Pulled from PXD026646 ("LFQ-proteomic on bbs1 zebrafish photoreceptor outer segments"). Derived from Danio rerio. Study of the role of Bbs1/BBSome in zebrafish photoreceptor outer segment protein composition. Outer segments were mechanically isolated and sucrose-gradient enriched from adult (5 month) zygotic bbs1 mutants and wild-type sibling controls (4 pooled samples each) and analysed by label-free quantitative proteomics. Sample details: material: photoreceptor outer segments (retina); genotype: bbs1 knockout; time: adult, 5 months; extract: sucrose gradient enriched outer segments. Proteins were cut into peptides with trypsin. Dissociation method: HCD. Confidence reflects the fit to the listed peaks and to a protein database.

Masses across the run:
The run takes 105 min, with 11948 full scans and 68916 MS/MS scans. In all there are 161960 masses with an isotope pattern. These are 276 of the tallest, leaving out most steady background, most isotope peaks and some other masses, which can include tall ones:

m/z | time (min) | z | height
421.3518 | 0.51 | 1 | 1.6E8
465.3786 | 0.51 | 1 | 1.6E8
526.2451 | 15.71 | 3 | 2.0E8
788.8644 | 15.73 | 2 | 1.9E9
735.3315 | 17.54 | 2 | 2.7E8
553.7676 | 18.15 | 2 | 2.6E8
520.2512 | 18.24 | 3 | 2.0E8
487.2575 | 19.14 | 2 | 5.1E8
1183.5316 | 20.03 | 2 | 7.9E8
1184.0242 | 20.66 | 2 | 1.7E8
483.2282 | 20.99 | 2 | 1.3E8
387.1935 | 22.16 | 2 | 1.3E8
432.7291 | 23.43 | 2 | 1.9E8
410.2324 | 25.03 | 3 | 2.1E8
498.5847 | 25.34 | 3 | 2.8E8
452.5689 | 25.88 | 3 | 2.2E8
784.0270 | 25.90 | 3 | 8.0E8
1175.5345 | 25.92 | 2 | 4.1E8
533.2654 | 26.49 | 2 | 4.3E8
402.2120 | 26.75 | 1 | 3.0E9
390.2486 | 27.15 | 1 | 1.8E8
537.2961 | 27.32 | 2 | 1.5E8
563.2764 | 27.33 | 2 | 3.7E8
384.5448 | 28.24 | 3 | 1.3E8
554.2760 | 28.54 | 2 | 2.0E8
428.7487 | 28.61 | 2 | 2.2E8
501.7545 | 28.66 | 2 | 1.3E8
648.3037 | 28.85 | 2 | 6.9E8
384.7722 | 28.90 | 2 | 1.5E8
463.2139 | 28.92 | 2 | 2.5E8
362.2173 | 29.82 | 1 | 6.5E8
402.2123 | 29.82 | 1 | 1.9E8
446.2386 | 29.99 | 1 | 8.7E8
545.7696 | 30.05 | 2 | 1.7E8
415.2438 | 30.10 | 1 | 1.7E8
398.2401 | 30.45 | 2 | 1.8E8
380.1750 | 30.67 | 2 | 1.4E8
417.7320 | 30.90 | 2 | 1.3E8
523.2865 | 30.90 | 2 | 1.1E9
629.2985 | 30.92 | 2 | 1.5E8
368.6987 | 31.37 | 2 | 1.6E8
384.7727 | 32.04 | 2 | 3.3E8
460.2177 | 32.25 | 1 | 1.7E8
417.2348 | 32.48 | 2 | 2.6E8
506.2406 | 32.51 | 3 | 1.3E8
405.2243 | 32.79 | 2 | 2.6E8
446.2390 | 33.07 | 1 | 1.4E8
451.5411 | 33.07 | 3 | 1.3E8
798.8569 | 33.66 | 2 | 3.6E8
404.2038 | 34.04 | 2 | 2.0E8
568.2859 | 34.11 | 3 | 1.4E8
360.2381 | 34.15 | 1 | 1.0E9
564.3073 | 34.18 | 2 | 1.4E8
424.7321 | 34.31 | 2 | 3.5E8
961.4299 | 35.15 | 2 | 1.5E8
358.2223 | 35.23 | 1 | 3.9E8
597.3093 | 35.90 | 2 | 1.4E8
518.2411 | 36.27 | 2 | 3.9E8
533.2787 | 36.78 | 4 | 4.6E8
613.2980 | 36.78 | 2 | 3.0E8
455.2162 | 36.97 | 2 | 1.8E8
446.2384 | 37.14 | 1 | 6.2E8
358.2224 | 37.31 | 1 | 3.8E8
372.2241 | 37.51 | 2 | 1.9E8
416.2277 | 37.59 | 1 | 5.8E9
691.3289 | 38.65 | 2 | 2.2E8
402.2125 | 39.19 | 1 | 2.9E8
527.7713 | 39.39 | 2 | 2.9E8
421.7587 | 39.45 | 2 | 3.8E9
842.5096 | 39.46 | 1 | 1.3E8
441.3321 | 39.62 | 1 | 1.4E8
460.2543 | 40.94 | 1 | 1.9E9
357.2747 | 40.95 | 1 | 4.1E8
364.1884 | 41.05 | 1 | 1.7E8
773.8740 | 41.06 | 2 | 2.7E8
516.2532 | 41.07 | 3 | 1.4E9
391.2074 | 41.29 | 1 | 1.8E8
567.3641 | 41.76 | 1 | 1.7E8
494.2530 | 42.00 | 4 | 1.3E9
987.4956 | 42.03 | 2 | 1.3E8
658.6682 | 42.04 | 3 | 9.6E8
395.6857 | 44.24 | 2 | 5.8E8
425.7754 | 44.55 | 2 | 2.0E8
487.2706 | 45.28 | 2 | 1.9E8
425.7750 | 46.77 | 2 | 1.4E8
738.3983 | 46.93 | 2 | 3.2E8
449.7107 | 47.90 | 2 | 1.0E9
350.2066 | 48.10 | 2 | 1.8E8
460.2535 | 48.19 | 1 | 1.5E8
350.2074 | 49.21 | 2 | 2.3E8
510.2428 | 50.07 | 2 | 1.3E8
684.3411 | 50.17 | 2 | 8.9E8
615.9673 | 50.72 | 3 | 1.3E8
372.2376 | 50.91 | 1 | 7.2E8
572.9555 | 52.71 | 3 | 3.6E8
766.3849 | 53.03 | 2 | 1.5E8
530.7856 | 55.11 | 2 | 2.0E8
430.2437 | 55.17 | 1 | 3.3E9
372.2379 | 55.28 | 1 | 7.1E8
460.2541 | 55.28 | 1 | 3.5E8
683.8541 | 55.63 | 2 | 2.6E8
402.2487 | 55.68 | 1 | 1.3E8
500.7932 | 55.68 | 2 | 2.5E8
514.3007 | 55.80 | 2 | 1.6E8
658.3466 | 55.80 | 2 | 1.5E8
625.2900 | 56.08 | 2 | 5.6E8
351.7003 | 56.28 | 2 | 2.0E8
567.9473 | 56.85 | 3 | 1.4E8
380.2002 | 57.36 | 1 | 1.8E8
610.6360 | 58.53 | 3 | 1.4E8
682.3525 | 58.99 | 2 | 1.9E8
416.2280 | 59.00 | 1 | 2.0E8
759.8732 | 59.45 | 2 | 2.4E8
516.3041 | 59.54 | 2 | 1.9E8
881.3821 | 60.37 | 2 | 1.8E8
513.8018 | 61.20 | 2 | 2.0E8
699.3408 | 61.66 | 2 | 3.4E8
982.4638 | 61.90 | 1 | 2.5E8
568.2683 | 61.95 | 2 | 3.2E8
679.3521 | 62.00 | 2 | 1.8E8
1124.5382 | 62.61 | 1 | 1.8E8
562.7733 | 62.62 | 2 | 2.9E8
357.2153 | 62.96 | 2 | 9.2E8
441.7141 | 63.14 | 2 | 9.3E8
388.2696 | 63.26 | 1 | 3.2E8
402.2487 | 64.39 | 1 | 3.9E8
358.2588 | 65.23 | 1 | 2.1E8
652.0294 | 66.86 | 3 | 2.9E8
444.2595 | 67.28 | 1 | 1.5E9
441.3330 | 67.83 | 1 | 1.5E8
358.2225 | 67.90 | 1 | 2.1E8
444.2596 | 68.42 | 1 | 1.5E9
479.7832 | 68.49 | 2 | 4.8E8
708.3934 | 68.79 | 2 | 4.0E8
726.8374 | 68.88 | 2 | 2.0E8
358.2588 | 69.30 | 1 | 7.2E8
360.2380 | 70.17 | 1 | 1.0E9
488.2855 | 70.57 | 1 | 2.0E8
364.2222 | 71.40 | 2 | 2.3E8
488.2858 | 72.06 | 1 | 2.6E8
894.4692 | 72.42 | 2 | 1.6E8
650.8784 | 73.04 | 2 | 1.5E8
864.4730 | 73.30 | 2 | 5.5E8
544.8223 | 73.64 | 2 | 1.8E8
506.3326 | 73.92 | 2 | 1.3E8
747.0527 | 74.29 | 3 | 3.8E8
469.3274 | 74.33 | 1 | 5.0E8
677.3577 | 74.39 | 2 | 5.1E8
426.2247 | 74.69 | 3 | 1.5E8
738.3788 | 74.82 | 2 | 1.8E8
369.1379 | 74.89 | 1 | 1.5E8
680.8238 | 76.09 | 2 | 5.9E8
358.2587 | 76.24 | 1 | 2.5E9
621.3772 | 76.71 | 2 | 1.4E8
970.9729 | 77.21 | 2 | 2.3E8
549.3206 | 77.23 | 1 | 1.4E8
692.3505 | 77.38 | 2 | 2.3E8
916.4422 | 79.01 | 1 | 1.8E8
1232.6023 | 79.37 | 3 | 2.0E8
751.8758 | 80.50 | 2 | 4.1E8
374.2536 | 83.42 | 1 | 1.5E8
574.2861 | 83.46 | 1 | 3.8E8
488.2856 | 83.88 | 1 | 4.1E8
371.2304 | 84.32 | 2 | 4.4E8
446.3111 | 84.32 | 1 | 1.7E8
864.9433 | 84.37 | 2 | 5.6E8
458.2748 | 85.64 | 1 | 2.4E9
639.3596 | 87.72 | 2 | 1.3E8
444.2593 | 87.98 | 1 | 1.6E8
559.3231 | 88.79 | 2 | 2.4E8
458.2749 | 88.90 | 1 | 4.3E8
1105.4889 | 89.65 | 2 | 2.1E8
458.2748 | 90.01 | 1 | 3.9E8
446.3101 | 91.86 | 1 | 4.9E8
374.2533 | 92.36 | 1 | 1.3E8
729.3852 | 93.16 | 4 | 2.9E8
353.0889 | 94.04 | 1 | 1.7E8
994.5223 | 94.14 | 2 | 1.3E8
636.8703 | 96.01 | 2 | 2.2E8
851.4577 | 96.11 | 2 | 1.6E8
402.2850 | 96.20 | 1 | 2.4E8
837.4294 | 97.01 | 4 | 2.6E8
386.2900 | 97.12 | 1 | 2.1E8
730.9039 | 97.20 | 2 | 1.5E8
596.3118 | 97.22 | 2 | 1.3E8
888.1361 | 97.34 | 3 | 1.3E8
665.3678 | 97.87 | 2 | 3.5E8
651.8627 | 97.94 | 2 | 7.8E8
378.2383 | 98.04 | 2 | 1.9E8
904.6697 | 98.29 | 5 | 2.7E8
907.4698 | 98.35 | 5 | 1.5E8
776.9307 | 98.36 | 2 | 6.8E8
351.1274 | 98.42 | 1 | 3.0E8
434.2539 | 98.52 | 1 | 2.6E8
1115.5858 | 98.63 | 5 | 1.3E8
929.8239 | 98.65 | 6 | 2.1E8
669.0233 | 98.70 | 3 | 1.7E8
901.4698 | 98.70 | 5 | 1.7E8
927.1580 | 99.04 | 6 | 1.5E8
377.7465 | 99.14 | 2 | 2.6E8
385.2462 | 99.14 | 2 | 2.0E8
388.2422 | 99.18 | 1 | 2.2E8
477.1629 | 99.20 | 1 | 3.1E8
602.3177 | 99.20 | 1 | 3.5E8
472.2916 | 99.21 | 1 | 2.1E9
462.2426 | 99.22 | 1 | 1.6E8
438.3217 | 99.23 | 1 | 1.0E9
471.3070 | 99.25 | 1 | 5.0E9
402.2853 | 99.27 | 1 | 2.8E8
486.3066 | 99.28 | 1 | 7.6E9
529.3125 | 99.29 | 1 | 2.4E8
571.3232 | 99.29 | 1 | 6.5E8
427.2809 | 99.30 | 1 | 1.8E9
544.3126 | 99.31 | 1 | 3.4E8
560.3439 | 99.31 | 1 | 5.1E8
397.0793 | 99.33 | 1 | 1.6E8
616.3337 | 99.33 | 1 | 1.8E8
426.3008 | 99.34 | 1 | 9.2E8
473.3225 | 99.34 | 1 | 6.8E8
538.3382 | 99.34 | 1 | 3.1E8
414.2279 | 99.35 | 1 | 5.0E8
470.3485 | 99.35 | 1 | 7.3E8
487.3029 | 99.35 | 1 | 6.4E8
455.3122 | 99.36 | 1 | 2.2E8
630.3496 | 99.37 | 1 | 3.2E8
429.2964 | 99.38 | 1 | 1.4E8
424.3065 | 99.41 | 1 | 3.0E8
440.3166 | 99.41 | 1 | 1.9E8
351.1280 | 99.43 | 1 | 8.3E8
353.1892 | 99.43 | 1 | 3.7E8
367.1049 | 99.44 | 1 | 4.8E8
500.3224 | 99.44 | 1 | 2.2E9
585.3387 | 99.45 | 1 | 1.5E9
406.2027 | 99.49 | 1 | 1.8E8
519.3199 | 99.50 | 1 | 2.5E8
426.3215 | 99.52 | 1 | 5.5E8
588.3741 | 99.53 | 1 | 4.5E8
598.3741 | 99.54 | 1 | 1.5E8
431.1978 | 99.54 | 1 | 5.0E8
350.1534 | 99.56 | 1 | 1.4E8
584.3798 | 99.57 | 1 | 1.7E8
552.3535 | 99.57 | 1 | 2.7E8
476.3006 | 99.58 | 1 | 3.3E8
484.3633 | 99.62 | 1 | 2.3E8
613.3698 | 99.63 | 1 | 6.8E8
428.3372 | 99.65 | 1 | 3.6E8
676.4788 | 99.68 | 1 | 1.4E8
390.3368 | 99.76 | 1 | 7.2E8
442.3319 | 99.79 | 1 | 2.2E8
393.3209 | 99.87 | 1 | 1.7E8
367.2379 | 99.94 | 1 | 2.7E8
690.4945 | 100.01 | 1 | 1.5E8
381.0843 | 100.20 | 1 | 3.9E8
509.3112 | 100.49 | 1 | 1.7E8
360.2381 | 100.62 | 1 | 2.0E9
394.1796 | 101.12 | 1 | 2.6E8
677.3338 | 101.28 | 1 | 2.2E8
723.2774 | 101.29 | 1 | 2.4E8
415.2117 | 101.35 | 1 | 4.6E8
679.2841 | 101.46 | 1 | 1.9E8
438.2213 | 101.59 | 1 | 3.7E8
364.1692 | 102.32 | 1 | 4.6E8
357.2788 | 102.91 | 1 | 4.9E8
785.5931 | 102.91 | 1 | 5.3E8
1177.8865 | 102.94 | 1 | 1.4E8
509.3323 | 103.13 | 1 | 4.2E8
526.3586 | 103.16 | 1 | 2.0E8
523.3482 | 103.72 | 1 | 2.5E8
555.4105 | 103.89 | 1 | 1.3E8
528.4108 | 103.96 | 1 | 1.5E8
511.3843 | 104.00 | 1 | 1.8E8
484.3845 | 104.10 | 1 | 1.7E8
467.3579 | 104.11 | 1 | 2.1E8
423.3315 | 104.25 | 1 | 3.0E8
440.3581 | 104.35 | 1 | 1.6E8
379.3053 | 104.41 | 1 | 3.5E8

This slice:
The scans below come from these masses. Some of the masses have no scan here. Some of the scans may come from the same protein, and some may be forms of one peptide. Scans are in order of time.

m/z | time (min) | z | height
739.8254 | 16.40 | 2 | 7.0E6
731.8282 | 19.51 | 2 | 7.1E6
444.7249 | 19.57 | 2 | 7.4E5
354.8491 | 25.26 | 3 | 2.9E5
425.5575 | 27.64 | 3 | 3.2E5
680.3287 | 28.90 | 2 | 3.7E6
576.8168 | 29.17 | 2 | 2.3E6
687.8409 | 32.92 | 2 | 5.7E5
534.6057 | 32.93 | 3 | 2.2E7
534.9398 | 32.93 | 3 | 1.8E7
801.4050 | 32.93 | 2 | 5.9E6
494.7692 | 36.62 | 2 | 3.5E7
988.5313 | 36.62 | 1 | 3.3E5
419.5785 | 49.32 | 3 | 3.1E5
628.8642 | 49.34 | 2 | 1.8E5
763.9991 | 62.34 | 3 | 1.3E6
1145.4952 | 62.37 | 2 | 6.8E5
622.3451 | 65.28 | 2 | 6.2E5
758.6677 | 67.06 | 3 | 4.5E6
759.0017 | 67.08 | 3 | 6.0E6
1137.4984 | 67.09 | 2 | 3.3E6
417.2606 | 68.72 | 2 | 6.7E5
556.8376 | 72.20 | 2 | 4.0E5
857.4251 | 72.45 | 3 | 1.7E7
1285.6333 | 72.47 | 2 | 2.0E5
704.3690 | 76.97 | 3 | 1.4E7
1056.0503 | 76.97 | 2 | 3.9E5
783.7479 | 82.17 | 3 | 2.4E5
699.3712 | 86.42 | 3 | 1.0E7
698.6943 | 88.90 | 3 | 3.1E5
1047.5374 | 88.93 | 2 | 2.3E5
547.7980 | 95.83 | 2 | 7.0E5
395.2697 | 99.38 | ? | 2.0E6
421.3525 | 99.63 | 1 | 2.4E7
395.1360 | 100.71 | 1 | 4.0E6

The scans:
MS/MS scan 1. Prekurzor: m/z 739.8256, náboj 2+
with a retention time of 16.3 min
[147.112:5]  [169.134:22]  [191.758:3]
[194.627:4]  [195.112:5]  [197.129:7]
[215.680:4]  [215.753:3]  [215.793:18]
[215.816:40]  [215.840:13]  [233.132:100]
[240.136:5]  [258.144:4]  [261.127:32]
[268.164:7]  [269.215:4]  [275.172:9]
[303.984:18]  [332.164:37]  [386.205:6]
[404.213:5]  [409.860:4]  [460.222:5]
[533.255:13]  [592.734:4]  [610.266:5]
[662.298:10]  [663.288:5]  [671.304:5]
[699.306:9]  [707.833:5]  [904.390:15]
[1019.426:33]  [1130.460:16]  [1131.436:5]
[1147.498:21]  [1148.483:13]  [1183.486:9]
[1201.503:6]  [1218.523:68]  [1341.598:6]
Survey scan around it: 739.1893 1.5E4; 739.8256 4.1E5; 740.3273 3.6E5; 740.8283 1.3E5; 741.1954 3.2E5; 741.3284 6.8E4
Suggested sequence: M[Oxidation]IAQDNQEEEQK
Confidence: 99%
Source protein: Complexin-3b (cplx3b, D2K290)
Fragment assignments:
| m/z | ion |
|---|---|
| 147.112 | y1 |
| 197.129 | b2-CH4SO |
| 233.132 | a2 |
| 258.144 | y2-NH3 |
| 261.127 | b2 |
| 268.164 | b3-CH4SO |
| 275.172 | y2 |
| 332.164 | b3 |
| 386.205 | y3-H2O |
| 404.213 | y3 |
| 460.222 | b4 |
| 533.255 | y4 |
| 662.298 | y5 |
| 1019.426 | y8 |
| 1130.460 | y9-NH3 |
| 1201.503 | y10-NH3 |
| 1218.523 | y10 |

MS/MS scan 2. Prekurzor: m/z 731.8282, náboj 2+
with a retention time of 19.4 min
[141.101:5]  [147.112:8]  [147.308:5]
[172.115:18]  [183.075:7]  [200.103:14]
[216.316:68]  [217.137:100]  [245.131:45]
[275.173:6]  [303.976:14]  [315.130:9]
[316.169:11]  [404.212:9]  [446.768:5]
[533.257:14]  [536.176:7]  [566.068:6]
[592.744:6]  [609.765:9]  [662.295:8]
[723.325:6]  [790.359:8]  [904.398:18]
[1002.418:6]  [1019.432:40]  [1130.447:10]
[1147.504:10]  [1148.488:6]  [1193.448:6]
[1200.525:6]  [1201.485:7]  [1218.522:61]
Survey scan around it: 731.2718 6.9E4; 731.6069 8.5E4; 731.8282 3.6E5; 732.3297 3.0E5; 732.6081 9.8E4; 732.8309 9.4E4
Against scan 1, this peptide measures about 15.99 Da lighter. Recurring here: scan 1's y1, y2, y3, y4, y5, y8 and y10. Shifted by that mass: scan 1's b2 to 245.131, b3 to 316.169.
Suggested sequence: MIAQDNQEEEQK
Confidence: 99%
Source protein: Complexin-3b (cplx3b, D2K290)
Fragment assignments:
| m/z | ion |
|---|---|
| 147.112 | y1 |
| 200.103 | int. AQ |
| 217.137 | a2 |
| 245.131 | b2 |
| 275.173 | y2 |
| 315.130 | int. AQD |
| 316.169 | b3 |
| 404.212 | y3 |
| 533.257 | y4 |
| 609.765 | y10^2 |
| 662.295 | y5 |
| 790.359 | y6 |
| 904.398 | y7 |
| 1019.432 | y8 |
| 1130.447 | y9-NH3 |
| 1200.525 | y10-H2O |
| 1201.485 | y10-NH3 |
| 1218.522 | y10 |

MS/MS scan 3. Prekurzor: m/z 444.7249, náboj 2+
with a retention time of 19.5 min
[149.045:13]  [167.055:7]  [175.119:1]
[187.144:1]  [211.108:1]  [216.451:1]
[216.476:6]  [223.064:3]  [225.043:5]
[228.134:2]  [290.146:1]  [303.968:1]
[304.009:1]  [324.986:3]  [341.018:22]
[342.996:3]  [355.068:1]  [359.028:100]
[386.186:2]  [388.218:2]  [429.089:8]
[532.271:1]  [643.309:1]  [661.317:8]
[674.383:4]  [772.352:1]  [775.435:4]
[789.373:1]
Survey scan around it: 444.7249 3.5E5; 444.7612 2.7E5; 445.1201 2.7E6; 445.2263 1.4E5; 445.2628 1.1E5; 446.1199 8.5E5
Suggested sequence: VQELEDR
Confidence: 80%
Fragment assignments:
| m/z | ion |
|---|---|
| 175.119 | y1 |
| 211.108 | b2-NH3 |
| 228.134 | b2 |
| 290.146 | y2 |
| 386.186 | y6-H2O^2 |
| 532.271 | y4 |
| 643.309 | y5-H2O |
| 661.317 | y5 |
| 772.352 | y6-NH3 |
| 789.373 | y6 |

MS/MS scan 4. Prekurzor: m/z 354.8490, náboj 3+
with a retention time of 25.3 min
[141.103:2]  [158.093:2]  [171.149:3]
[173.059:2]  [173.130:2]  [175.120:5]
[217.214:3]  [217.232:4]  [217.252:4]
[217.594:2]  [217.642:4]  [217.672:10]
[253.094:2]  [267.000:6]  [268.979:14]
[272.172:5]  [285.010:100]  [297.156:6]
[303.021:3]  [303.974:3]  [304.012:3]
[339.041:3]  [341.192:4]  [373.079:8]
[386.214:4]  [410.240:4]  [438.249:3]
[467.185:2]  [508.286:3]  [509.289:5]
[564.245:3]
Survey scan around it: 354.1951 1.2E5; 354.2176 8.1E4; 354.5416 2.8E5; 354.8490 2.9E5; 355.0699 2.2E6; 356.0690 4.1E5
Suggested sequence: VDHDPLNPR
Confidence: 90%
Source protein: Cytochrome P450, family 2, subfamily P, polypeptide 9 (cyp2p9, Q5TZ85)
Fragment assignments:
| m/z | ion |
|---|---|
| 158.093 | y1-NH3 |
| 175.120 | y1 |
| 272.172 | y2 |
| 386.214 | y3 |
| 467.185 | b4 |
| 564.245 | b5 |

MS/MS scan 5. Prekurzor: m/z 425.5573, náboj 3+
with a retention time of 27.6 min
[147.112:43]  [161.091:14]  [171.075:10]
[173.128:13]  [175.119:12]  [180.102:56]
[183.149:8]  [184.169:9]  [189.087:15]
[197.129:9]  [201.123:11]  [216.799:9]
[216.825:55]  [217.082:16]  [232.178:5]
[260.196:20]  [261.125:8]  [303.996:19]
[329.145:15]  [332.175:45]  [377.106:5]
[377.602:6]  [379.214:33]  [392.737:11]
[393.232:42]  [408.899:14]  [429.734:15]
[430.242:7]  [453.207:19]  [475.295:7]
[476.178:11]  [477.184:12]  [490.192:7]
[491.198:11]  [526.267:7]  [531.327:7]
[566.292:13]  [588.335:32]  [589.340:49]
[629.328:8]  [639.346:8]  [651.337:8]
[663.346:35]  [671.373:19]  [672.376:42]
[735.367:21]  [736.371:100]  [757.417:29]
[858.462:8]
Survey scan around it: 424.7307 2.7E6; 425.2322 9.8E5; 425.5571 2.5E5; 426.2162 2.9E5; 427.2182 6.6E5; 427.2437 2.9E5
Suggested sequence: TDSLTPEEVRK
Confidence: 70%
Source protein: Septin 4a (septin4a, A0A8M1N7Z7), if the peptide is right
Fragment assignments:
| m/z | ion |
|---|---|
| 147.112 | y1 |
| 189.087 | a2 |
| 217.082 | b2 |
| 379.214 | y6^2 |
| 429.734 | y7^2 |
| 531.327 | y4 |
| 757.417 | y6 |
| 858.462 | y7 |

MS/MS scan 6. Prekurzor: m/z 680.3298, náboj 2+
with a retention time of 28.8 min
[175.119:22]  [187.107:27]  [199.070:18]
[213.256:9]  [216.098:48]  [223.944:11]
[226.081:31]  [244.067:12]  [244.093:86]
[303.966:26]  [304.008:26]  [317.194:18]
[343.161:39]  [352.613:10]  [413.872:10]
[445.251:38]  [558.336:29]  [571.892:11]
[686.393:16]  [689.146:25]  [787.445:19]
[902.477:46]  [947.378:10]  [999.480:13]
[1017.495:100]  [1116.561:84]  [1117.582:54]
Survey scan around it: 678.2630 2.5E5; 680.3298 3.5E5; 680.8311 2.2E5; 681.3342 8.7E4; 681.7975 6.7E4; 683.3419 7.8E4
Suggested sequence: NEVDDTQIQAAR
Confidence: 99%
Source protein: Complexin-3b (cplx3b, D2K290)
Fragment assignments:
| m/z | ion |
|---|---|
| 175.119 | y1 |
| 216.098 | a2 |
| 226.081 | b2-H2O |
| 244.093 | b2 |
| 317.194 | y3 |
| 343.161 | b3 |
| 445.251 | y4 |
| 558.336 | y5 |
| 686.393 | y6 |
| 787.445 | y7 |
| 902.477 | y8 |
| 999.480 | y9-H2O |
| 1017.495 | y9 |
| 1116.561 | y10 |

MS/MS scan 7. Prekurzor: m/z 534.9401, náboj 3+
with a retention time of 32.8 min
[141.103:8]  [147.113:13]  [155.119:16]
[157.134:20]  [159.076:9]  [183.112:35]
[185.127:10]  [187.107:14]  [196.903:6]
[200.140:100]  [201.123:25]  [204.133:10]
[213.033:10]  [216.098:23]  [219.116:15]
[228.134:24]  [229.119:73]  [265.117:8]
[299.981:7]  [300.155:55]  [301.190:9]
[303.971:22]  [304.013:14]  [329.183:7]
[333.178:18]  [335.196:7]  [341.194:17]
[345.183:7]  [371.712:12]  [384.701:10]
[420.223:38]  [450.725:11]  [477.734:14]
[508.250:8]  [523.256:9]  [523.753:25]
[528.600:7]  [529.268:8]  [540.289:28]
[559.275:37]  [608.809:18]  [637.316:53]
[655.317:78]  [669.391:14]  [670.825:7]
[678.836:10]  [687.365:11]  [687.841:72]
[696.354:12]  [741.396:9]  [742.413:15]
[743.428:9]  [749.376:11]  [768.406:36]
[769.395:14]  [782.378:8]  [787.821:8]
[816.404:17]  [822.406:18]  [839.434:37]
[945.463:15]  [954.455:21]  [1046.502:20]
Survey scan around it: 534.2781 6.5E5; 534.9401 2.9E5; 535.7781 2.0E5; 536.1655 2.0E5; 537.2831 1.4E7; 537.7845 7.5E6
Suggested sequence: NLTGGLTEEKPEGEK with an M+1 precursor
Confidence: 99%
Source protein: Complexin-3b (cplx3b, D2K290)
Fragment assignments:
| m/z | ion |
|---|---|
| 147.113 | y1 |
| 159.076 | int. TG |
| 200.140 | a2 |
| 216.098 | int. TGG |
| 228.134 | b2 |
| 301.190 | a3 |
| 329.183 | b3 |
| 333.178 | y3 |
| 523.753 | y9^2 |
| 528.600 | precursor-H2O^3 |
| 559.275 | y5 |
| 608.809 | y11^2 |
| 637.316 | y12^2 |
| 655.317 | b13-NH3^2 |
| 678.836 | y13-H2O^2 |
| 687.365 | y6 |
| 687.841 | y13^2 |
| 816.404 | y7 |
| 945.463 | y8 |
| 1046.502 | y9 |

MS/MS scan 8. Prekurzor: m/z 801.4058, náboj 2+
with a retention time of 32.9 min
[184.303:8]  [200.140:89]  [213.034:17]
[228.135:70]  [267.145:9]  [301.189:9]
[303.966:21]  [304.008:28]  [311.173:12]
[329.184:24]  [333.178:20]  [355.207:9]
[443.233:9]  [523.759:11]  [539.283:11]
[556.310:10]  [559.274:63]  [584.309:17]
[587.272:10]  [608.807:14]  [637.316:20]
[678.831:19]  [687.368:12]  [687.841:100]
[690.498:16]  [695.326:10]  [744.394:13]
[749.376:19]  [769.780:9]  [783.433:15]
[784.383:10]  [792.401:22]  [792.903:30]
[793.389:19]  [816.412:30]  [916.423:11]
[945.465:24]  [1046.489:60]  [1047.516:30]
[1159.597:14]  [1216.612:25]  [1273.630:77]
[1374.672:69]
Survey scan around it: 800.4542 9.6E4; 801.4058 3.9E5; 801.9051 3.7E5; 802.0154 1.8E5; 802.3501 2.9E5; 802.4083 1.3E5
Suggested sequence: NLTGGLTEEKPEGEK
Confidence: 99%
Source protein: Complexin-3b (cplx3b, D2K290)
Fragment assignments:
| m/z | ion |
|---|---|
| 200.140 | a2 |
| 228.135 | b2 |
| 301.189 | a3 |
| 311.173 | b3-H2O |
| 329.184 | b3 |
| 333.178 | y3 |
| 443.233 | b5 |
| 523.759 | y9^2 |
| 539.283 | b6-NH3 |
| 556.310 | b6 |
| 559.274 | y5 |
| 608.807 | y11^2 |
| 637.316 | y12^2 |
| 678.831 | y13-H2O^2 |
| 687.368 | y6 |
| 687.841 | y13^2 |
| 744.394 | y14^2 |
| 792.401 | precursor-H2O^2 |
| 792.903 | precursor-NH3^2 |
| 816.412 | y7 |
| 945.465 | y8 |
| 1046.489 | y9 |
| 1159.597 | y10 |
| 1216.612 | y11 |
| 1273.630 | y12 |
| 1374.672 | y13 |

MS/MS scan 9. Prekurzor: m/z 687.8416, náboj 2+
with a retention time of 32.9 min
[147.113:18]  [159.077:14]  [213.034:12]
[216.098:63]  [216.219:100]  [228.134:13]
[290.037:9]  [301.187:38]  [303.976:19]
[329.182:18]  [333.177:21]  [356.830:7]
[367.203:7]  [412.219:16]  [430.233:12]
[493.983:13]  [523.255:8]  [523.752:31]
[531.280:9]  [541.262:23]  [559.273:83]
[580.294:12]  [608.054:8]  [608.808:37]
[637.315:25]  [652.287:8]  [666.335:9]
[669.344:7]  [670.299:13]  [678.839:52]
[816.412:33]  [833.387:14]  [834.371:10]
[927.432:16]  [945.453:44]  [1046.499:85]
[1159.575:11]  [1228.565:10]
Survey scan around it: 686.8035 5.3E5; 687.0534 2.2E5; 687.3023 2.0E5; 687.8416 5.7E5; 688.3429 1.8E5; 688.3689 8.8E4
Compared with scan 8, this peptide measures about 227.13 Da lighter. The two peak together, so the shorter may have broken off the longer in the ion source. Shared peaks include scan 8's y3, y8, y9, y9^2, y10, y11^2 and y12^2. Moved by the same mass: scan 8's b5 to 216.098 (b3 here), b6 to 329.182 (b4 here).
Suggested sequence: TGGLTEEKPEGEK
Confidence: 99%
Source protein: Complexin-3b (cplx3b, D2K290)
Fragment assignments:
| m/z | ion |
|---|---|
| 147.113 | y1 |
| 159.077 | b2 |
| 216.098 | b3 |
| 228.134 | int. GGL |
| 301.187 | a4 |
| 329.182 | b4 |
| 333.177 | y3 |
| 412.219 | b5-H2O |
| 430.233 | b5 |
| 523.752 | y9^2 |
| 531.280 | a6 |
| 541.262 | b6-H2O |
| 559.273 | b6 |
| 580.294 | y10^2 |
| 608.808 | y11^2 |
| 637.315 | y12^2 |
| 670.299 | b7-H2O |
| 678.839 | precursor-H2O^2 |
| 816.412 | b8 |
| 927.432 | y8-H2O |
| 945.453 | y8 |
| 1046.499 | y9 |
| 1159.575 | y10 |
| 1228.565 | b12 |

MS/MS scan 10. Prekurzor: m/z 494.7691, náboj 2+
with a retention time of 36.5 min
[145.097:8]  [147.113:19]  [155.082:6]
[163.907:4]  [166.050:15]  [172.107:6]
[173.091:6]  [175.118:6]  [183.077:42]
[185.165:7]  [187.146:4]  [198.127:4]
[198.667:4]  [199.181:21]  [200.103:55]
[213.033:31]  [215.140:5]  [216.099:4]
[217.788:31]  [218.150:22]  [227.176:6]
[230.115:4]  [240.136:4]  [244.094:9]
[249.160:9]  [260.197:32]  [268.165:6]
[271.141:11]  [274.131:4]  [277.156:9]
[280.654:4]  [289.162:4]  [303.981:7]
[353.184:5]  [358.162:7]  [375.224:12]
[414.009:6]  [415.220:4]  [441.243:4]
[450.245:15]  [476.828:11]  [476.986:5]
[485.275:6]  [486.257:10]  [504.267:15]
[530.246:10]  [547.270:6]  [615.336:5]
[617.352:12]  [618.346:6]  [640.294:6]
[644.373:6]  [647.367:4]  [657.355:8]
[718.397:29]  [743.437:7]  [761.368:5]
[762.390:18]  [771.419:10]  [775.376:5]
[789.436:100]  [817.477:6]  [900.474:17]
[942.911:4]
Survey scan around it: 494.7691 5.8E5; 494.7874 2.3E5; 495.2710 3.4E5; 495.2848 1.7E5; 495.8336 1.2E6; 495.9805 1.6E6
Suggested sequence: AQATLEDLK
Confidence: 99%
Source protein: Complexin-3b (cplx3b, D2K290)
Fragment assignments:
| m/z | ion |
|---|---|
| 145.097 | int. AT-CO |
| 147.113 | y1 |
| 155.082 | int. AT-H2O |
| 172.107 | a2 |
| 173.091 | int. AT |
| 183.077 | b2-NH3 |
| 187.146 | int. TL-CO |
| 200.103 | b2 |
| 215.140 | int. TL |
| 260.197 | y2 |
| 271.141 | b3 |
| 358.162 | int. LED |
| 375.224 | y3 |
| 415.220 | int. ATLE |
| 450.245 | y8-H2O^2 |
| 485.275 | b5 |
| 486.257 | precursor-NH3^2 |
| 504.267 | y4 |
| 617.352 | y5 |
| 718.397 | y6 |
| 771.419 | y7-H2O |
| 789.436 | y7 |
| 900.474 | y8-NH3 |

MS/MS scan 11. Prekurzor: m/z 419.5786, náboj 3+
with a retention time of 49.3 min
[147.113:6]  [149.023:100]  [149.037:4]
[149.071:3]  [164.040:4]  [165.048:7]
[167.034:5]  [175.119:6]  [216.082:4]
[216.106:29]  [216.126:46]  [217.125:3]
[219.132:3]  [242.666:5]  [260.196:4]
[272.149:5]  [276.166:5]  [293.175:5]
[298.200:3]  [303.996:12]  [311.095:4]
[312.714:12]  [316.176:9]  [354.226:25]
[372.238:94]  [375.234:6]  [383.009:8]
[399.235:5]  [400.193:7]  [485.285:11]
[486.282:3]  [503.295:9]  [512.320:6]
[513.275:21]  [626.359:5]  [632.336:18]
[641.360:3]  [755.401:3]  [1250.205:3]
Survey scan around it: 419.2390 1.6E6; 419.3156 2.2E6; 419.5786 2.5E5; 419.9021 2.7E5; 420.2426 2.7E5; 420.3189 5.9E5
Suggested sequence: IRELENELIK
Confidence: 90%
Source protein: Ubiquitin-like modifier-activating enzyme 5 (uba5, X1WER2)
Fragment assignments:
| m/z | ion |
|---|---|
| 147.113 | y1 |
| 260.196 | y2 |
| 399.235 | b3 |
| 512.320 | b4 |
| 641.360 | b5 |
| 755.401 | b6 |
Another precursor seems to contribute: RENLLEQVTR/3 at m/z 419.90, with y1 175.119, y2 276.166, y3 375.234, b3 400.193, y4 503.295, b4 513.275, b5 626.359, y5 632.336

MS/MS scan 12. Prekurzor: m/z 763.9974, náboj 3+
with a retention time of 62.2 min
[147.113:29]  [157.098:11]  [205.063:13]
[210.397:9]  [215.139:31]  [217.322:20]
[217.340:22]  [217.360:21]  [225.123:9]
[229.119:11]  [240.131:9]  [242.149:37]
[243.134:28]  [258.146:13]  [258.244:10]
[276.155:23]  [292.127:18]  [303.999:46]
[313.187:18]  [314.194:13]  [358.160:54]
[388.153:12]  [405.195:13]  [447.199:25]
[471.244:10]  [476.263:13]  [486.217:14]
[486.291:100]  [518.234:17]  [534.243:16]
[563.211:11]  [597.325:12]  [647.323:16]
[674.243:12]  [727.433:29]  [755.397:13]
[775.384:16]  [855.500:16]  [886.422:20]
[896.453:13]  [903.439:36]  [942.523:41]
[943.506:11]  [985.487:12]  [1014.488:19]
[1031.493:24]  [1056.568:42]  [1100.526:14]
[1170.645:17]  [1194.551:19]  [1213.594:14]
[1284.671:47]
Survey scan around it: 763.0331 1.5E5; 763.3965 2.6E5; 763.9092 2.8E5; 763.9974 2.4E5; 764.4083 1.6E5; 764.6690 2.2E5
Suggested sequence: GM[Oxidation]TQEEFEQYQQQLEEEK
Confidence: 99%
Source protein: Complexin-3b (cplx3b, D2K290)
Fragment assignments:
| m/z | ion |
|---|---|
| 147.113 | y1 |
| 205.063 | b2 |
| 258.146 | y2-H2O |
| 276.155 | y2 |
| 405.195 | y3 |
| 534.243 | y4 |
| 563.211 | b5 |
| 647.323 | y5 |
| 674.243 | b6-H2O |
| 775.384 | y6 |
| 886.422 | y7-NH3 |
| 903.439 | y7 |
| 1031.493 | y8 |
| 1194.551 | y9 |

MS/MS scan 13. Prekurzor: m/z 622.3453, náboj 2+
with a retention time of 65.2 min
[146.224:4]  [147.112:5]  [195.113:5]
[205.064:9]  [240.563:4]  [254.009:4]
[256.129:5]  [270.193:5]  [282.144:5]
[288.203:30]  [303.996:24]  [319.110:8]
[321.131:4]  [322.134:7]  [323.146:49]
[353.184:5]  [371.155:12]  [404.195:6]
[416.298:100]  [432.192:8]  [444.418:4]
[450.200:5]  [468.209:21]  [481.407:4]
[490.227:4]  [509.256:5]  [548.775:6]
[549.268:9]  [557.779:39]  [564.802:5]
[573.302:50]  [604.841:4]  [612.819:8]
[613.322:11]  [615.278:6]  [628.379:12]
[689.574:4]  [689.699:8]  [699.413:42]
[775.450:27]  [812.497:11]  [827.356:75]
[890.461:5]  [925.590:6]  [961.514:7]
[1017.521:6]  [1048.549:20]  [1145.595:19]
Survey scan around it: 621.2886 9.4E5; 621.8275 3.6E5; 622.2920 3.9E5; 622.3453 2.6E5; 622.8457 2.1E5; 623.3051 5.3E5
Suggested sequence: M[Oxidation]GNIIPINVTR
Confidence: 90%
Source protein: Cytochrome P450, family 2, subfamily P, polypeptide 9 (cyp2p9, Q5TZ85)
Fragment assignments:
| m/z | ion |
|---|---|
| 205.064 | b2 |
| 319.110 | b3 |
| 404.195 | a4 |
| 432.192 | b4 |
| 699.413 | y6 |
| 812.497 | y7 |
| 925.590 | y8 |

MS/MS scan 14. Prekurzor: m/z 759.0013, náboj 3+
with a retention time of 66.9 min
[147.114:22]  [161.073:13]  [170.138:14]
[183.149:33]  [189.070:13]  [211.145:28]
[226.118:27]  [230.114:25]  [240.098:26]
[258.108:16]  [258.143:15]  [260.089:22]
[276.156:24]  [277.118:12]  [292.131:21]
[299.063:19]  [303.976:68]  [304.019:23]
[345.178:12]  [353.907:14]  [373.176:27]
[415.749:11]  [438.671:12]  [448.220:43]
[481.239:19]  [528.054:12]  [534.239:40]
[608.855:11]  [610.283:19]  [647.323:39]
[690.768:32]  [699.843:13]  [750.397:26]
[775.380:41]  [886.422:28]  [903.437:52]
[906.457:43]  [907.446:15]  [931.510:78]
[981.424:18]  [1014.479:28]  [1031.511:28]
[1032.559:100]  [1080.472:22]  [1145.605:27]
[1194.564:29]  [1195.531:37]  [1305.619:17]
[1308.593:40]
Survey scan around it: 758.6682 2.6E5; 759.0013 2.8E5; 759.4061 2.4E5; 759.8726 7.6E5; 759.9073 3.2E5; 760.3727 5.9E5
Suggested sequence: GMTQEEFEQYQQQLEEEK with an M+1 precursor
Confidence: 99%
Source protein: Complexin-3b (cplx3b, D2K290)
Fragment assignments:
| m/z | ion |
|---|---|
| 147.114 | y1 |
| 161.073 | a2 |
| 189.070 | b2 |
| 258.143 | y2-H2O |
| 276.156 | y2 |
| 534.239 | y4 |
| 647.323 | y5 |
| 775.380 | y6 |
| 886.422 | y7-NH3 |
| 903.437 | y7 |
| 1014.479 | y8-NH3 |
| 1031.511 | y8 |
| 1194.564 | y9 |
| 1305.619 | y10-NH3 |

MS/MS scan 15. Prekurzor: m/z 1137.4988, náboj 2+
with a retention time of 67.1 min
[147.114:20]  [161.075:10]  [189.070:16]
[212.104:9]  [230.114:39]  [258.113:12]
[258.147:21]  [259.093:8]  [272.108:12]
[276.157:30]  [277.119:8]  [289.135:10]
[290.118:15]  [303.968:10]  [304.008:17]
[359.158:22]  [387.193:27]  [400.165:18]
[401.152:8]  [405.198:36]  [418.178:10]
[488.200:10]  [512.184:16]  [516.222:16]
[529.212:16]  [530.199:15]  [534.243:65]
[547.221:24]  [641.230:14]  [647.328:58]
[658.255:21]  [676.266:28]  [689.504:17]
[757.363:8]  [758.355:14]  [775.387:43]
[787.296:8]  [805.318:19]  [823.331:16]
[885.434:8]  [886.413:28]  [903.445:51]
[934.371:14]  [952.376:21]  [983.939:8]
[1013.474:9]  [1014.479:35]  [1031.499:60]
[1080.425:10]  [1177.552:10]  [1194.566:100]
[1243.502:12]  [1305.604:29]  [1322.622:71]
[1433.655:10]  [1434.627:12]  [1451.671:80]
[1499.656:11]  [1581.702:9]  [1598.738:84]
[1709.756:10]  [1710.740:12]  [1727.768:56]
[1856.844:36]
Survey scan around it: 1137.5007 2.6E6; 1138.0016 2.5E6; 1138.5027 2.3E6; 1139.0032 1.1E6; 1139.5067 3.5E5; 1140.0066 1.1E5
Compared with scan 12, the neutral mass is about 15.99 Da lighter. Shared peaks include that scan's y2, y3, y4, y5, y6, y7, y8 and y9. Moved by the same mass: that scan's b2 to 189.070, b5 to 547.221.
Suggested sequence: GMTQEEFEQYQQQLEEEK
Confidence: 99%
Source protein: Complexin-3b (cplx3b, D2K290)
Fragment assignments:
| m/z | ion |
|---|---|
| 147.114 | y1 |
| 161.075 | a2 |
| 189.070 | b2 |
| 212.104 | int. TQ-H2O |
| 230.114 | int. TQ |
| 258.147 | y2-H2O |
| 259.093 | int. EE |
| 272.108 | b3-H2O |
| 276.157 | y2 |
| 277.119 | int. EF |
| 290.118 | b3 |
| 359.158 | int. TQE |
| 387.193 | y3-H2O |
| 400.165 | b4-H2O |
| 401.152 | b4-NH3 |
| 405.198 | y3 |
| 418.178 | b4 |
| 488.200 | int. TQEE |
| 529.212 | b5-H2O |
| 530.199 | b5-NH3 |
| 534.243 | y4 |
| 547.221 | b5 |
| 647.328 | y5 |
| 658.255 | b6-H2O |
| 676.266 | b6 |
| 758.355 | y6-NH3 |
| 775.387 | y6 |
| 805.318 | b7-H2O |
| 823.331 | b7 |
| 885.434 | y7-H2O |
| 886.413 | y7-NH3 |
| 903.445 | y7 |
| 934.371 | b8-H2O |
| 952.376 | b8 |
| 983.939 | y15-H2O^2 |
| 1014.479 | y8-NH3 |
| 1031.499 | y8 |
| 1080.425 | b9 |
| 1177.552 | y9-NH3 |
| 1194.566 | y9 |
| 1243.502 | b10 |
| 1305.604 | y10-NH3 |
| 1322.622 | y10 |
| 1433.655 | y11-H2O |
| 1451.671 | y11 |
| 1581.702 | y12-NH3 |
| 1598.738 | y12 |
| 1709.756 | y13-H2O |
| 1727.768 | y13 |
| 1856.844 | y14 |

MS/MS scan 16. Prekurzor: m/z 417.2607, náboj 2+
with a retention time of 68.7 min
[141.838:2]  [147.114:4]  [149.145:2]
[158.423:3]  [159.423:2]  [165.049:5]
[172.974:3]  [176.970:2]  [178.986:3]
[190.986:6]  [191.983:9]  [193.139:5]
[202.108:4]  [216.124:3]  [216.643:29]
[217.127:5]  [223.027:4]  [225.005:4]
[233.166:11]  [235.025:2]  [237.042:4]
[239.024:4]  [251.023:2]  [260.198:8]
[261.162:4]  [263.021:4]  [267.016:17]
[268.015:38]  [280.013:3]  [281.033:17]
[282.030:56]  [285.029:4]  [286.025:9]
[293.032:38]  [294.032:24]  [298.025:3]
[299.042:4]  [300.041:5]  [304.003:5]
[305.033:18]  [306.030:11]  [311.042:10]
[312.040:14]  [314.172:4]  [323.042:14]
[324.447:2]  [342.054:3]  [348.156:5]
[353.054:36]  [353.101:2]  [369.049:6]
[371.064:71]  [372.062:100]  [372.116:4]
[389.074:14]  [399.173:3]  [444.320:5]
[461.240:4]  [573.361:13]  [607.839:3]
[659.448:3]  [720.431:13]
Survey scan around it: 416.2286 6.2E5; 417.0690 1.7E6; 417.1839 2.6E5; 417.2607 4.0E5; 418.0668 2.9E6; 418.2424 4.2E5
Suggested sequence: LFEAIIK
Confidence: 90%
Source protein: Peripheral plasma membrane protein CASK (caska, A0A8M6Z0S9)
Fragment assignments:
| m/z | ion |
|---|---|
| 147.114 | y1 |
| 233.166 | a2 |
| 260.198 | y2 |
| 261.162 | b2 |
| 444.320 | y4 |
| 461.240 | b4 |
| 573.361 | y5 |
| 720.431 | y6 |

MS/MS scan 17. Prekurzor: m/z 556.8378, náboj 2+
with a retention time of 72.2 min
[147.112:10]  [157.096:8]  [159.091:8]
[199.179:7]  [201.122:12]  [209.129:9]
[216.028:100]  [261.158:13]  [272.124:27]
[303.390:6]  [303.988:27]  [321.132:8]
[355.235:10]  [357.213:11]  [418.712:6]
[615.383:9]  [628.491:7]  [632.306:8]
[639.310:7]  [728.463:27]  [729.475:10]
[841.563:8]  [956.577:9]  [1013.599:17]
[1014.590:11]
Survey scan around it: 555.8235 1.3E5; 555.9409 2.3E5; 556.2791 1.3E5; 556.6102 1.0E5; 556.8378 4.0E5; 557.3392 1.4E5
Suggested sequence: VGDIIQIINK
Confidence: 99%
Source protein: Peripheral plasma membrane protein CASK (caska, A0A8M6Z0S9)
Fragment assignments:
| m/z | ion |
|---|---|
| 147.112 | y1 |
| 157.096 | b2 |
| 261.158 | y2 |
| 272.124 | b3 |
| 355.235 | int. IIQ |
| 357.213 | y3-NH3 |
| 615.383 | y5 |
| 728.463 | y6 |
| 841.563 | y7 |
| 956.577 | y8 |
| 1013.599 | y9 |

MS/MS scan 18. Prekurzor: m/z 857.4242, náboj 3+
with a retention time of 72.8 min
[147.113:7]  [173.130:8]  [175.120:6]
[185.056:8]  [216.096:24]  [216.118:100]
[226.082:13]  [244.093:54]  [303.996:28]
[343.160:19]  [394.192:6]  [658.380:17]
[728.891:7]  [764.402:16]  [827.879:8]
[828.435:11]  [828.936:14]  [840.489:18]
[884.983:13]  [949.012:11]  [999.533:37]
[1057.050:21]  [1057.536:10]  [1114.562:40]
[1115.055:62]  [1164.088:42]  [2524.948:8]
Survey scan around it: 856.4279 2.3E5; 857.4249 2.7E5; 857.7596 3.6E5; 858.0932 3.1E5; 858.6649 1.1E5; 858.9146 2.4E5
Suggested sequence: NEVDDTQIQAARDDVELPTELAK
Confidence: 99%
Source protein: Complexin-3b (cplx3b, D2K290)
Fragment assignments:
| m/z | ion |
|---|---|
| 147.113 | y1 |
| 216.096 | a2 |
| 226.082 | b2-H2O |
| 244.093 | b2 |
| 343.160 | b3 |
| 658.380 | y6 |
| 728.891 | y13^2 |
| 764.402 | y14^2 |
| 828.435 | y15^2 |
| 828.936 | y15^2 isotope |
| 884.983 | y16^2 |
| 949.012 | y17^2 |
| 999.533 | y18^2 |
| 1057.050 | y19^2 |
| 1114.562 | y20^2 |
| 1115.055 | y20^2 isotope |
| 1164.088 | y21^2 |

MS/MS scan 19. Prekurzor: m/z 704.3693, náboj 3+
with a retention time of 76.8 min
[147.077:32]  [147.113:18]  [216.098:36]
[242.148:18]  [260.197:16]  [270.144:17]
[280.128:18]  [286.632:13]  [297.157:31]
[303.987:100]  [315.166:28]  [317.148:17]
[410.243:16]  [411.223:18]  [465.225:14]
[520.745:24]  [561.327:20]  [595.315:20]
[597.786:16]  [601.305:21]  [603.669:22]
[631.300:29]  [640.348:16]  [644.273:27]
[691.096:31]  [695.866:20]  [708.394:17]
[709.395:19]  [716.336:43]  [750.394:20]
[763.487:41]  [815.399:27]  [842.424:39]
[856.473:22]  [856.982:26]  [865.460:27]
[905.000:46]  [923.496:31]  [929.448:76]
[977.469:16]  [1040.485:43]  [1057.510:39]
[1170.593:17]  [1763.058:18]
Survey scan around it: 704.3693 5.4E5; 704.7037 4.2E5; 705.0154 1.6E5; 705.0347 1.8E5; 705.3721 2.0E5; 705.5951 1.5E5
Suggested sequence: QSVLGQLTNIQNVDM[Oxidation]GHLK
Confidence: 99%
Source protein: Complexin-3b (cplx3b, D2K290)
Fragment assignments:
| m/z | ion |
|---|---|
| 147.113 | y1 |
| 216.098 | b2 |
| 242.148 | int. QL |
| 260.197 | y2 |
| 297.157 | b3-H2O |
| 315.166 | b3 |
| 410.243 | b4-H2O |
| 411.223 | b4-NH3 |
| 465.225 | y8^2 |
| 520.745 | y9-NH3^2 |
| 595.315 | b6-H2O |
| 601.305 | y5 |
| 708.394 | b7-H2O |
| 709.395 | b7-NH3 |
| 716.336 | y6 |
| 815.399 | y7 |
| 842.424 | y15^2 |
| 923.496 | b9-H2O |
| 929.448 | y8 |
| 1040.485 | y9-NH3 |
| 1057.510 | y9 |
| 1170.593 | y10 |

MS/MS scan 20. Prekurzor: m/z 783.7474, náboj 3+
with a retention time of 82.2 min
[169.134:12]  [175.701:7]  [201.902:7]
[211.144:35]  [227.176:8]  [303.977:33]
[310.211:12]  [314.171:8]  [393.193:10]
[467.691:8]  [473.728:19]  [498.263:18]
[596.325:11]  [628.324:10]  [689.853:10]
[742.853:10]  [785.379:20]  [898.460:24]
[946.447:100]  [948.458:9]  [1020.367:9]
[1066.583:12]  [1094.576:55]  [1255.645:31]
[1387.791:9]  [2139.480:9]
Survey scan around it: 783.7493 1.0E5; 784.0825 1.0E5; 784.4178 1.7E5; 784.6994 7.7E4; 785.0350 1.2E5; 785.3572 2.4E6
Suggested sequence: LRESPSDLPVPLVPVDTETER
Confidence: 90%
Source protein: Septin 4a (septin4a, A0A8M1N7Z7)
Fragment assignments:
| m/z | ion |
|---|---|
| 211.144 | int. LP |
| 310.211 | int. LPV |
| 393.193 | b7^2 |
| 473.728 | y8^2 |
| 498.263 | b9^2 |
| 596.325 | b11^2 |
| 628.324 | y11^2 |
| 785.379 | b7 |
| 898.460 | b8 |
| 946.447 | y8 |
| 1066.583 | a10 |
| 1094.576 | b10 |
| 1255.645 | y11 |

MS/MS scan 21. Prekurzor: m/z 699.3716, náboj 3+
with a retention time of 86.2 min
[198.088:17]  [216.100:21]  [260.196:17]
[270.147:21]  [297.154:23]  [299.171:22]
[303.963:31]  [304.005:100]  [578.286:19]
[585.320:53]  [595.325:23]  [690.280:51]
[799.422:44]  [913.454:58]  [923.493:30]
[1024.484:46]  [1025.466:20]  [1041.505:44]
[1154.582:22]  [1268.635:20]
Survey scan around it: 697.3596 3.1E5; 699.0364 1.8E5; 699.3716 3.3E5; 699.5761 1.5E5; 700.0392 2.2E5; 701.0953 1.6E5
Suggested sequence: QSVLGQLTNIQNVDMGHLK with an M+1 precursor
Confidence: 90%
Source protein: Complexin-3b (cplx3b, D2K290)
Fragment assignments:
| m/z | ion |
|---|---|
| 198.088 | b2-H2O |
| 216.100 | b2 |
| 260.196 | y2 |
| 297.154 | b3-H2O |
| 299.171 | int. LGQ |
| 585.320 | y5 |
| 595.325 | b6-H2O |
| 799.422 | y7 |
| 913.454 | y8 |
| 923.493 | b9-H2O |
| 1024.484 | y9-NH3 |
| 1041.505 | y9 |
| 1154.582 | y10 |
| 1268.635 | y11 |

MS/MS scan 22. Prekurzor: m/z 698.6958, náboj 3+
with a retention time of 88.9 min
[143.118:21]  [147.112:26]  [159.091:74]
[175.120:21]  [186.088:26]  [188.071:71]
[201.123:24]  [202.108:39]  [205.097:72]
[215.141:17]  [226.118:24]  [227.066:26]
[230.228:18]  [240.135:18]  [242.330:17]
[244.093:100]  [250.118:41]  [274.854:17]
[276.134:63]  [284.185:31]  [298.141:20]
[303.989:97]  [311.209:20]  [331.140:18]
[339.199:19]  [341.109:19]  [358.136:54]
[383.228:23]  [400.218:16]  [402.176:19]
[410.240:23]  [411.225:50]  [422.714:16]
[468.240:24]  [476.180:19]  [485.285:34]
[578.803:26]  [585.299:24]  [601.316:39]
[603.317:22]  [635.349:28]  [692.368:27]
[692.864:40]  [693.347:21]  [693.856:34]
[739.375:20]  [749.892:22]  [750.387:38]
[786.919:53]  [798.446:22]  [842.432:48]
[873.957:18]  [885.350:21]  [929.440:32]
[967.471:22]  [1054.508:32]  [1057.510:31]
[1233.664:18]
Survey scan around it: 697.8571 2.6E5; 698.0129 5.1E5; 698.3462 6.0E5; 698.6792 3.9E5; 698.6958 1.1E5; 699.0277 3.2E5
Relative to scan 19, the neutral mass is about 17.02 Da lighter. Recurring here: that scan's y1, y5, y8, y9 and y15^2. Moved by the same mass: scan 19's b3 to 298.141.
Suggested sequence: [Gln->pyro-Glu]-QSVLGQLTNIQNVDM[Oxidation]GHLK
Confidence: 99%
Source protein: Complexin-3b (cplx3b, D2K290)
Fragment assignments:
| m/z | ion |
|---|---|
| 147.112 | y1 |
| 298.141 | b3 |
| 383.228 | a4 |
| 411.225 | b4 |
| 468.240 | b5 |
| 601.316 | y5 |
| 692.368 | b7-NH3 |
| 693.347 | y12^2 |
| 749.892 | y13^2 |
| 750.387 | y13^2 isotope |
| 842.432 | y15^2 |
| 929.440 | y8 |
| 1057.510 | y9 |

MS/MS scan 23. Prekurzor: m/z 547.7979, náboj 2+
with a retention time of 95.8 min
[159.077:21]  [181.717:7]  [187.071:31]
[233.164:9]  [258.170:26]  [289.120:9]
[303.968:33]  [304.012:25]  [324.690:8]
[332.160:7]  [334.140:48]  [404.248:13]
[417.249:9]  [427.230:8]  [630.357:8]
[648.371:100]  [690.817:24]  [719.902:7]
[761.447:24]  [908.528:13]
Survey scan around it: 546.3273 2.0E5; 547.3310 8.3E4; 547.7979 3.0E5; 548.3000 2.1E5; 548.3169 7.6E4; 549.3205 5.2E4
Suggested sequence: DAFLPFSLGK
Confidence: 90%
Source protein: Cytochrome P450, family 2, subfamily P, polypeptide 9 (cyp2p9, Q5TZ85)
Fragment assignments:
| m/z | ion |
|---|---|
| 159.077 | a2 |
| 187.071 | b2 |
| 324.690 | y6^2 |
| 332.160 | int. PFS |
| 334.140 | b3 |
| 404.248 | y4 |
| 630.357 | y6-H2O |
| 648.371 | y6 |
| 761.447 | y7 |
| 908.528 | y8 |

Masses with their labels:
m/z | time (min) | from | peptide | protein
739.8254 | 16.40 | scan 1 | M[Oxidation]IAQDNQEEEQK | cplx3b
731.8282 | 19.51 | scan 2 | MIAQDNQEEEQK | cplx3b
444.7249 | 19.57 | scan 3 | VQELEDR (uncertain) | -
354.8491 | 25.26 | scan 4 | VDHDPLNPR | cyp2p9
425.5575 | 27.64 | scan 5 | TDSLTPEEVRK (uncertain) | septin4a, if the peptide is right
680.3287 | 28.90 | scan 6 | NEVDDTQIQAAR | cplx3b
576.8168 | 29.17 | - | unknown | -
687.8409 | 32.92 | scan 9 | TGGLTEEKPEGEK | cplx3b
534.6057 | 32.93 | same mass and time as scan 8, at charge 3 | NLTGGLTEEKPEGEK | cplx3b
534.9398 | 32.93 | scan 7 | NLTGGLTEEKPEGEK with an M+1 precursor | cplx3b
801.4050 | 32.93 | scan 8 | NLTGGLTEEKPEGEK | cplx3b
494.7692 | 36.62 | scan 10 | AQATLEDLK | cplx3b
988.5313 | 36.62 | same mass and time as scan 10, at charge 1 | AQATLEDLK | cplx3b
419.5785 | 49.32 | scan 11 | IRELENELIK | uba5
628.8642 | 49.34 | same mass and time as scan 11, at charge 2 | IRELENELIK | uba5
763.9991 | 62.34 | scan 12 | GM[Oxidation]TQEEFEQYQQQLEEEK | cplx3b
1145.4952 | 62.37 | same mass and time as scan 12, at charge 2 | GM[Oxidation]TQEEFEQYQQQLEEEK | cplx3b
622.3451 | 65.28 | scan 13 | M[Oxidation]GNIIPINVTR | cyp2p9
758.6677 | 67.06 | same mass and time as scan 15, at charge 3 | GMTQEEFEQYQQQLEEEK | cplx3b
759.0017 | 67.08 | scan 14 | GMTQEEFEQYQQQLEEEK with an M+1 precursor | cplx3b
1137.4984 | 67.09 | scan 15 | GMTQEEFEQYQQQLEEEK | cplx3b
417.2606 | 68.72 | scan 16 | LFEAIIK | caska
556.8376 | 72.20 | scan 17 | VGDIIQIINK | caska
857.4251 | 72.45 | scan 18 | NEVDDTQIQAARDDVELPTELAK | cplx3b
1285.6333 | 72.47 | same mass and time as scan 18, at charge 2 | NEVDDTQIQAARDDVELPTELAK | cplx3b
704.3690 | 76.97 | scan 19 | QSVLGQLTNIQNVDM[Oxidation]GHLK | cplx3b
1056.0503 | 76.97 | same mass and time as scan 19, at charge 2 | QSVLGQLTNIQNVDM[Oxidation]GHLK | cplx3b
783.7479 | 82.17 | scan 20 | LRESPSDLPVPLVPVDTETER | septin4a
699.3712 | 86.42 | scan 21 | QSVLGQLTNIQNVDMGHLK with an M+1 precursor | cplx3b
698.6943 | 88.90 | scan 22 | [Gln->pyro-Glu]-QSVLGQLTNIQNVDM[Oxidation]GHLK | cplx3b
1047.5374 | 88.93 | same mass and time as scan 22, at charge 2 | [Gln->pyro-Glu]-QSVLGQLTNIQNVDM[Oxidation]GHLK | cplx3b
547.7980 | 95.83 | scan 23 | DAFLPFSLGK | cyp2p9
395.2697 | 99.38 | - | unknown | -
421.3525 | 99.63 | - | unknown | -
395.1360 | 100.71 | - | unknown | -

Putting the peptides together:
- Scans 1, 2, 6, 7, 8, 9, 10, 12, 14, 15, 18, 19, 21 and 22: 8 peptides of Complexin-3b (cplx3b, D2K290). These scans cover residues 15-29, 36-53, 83-136 and 139-147 of its 156 residues.
- Scans 4, 13 and 23: 3 peptides of Cytochrome P450, family 2, subfamily P, polypeptide 9 (cyp2p9, Q5TZ85). These scans cover residues 261-269, 366-376 and 431-440 of its 496 residues.
- Scans 16 and 17: 2 peptides of Peripheral plasma membrane protein CASK (caska, A0A8M6Z0S9). These scans cover residues 226-232 and 672-681 of its 965 residues.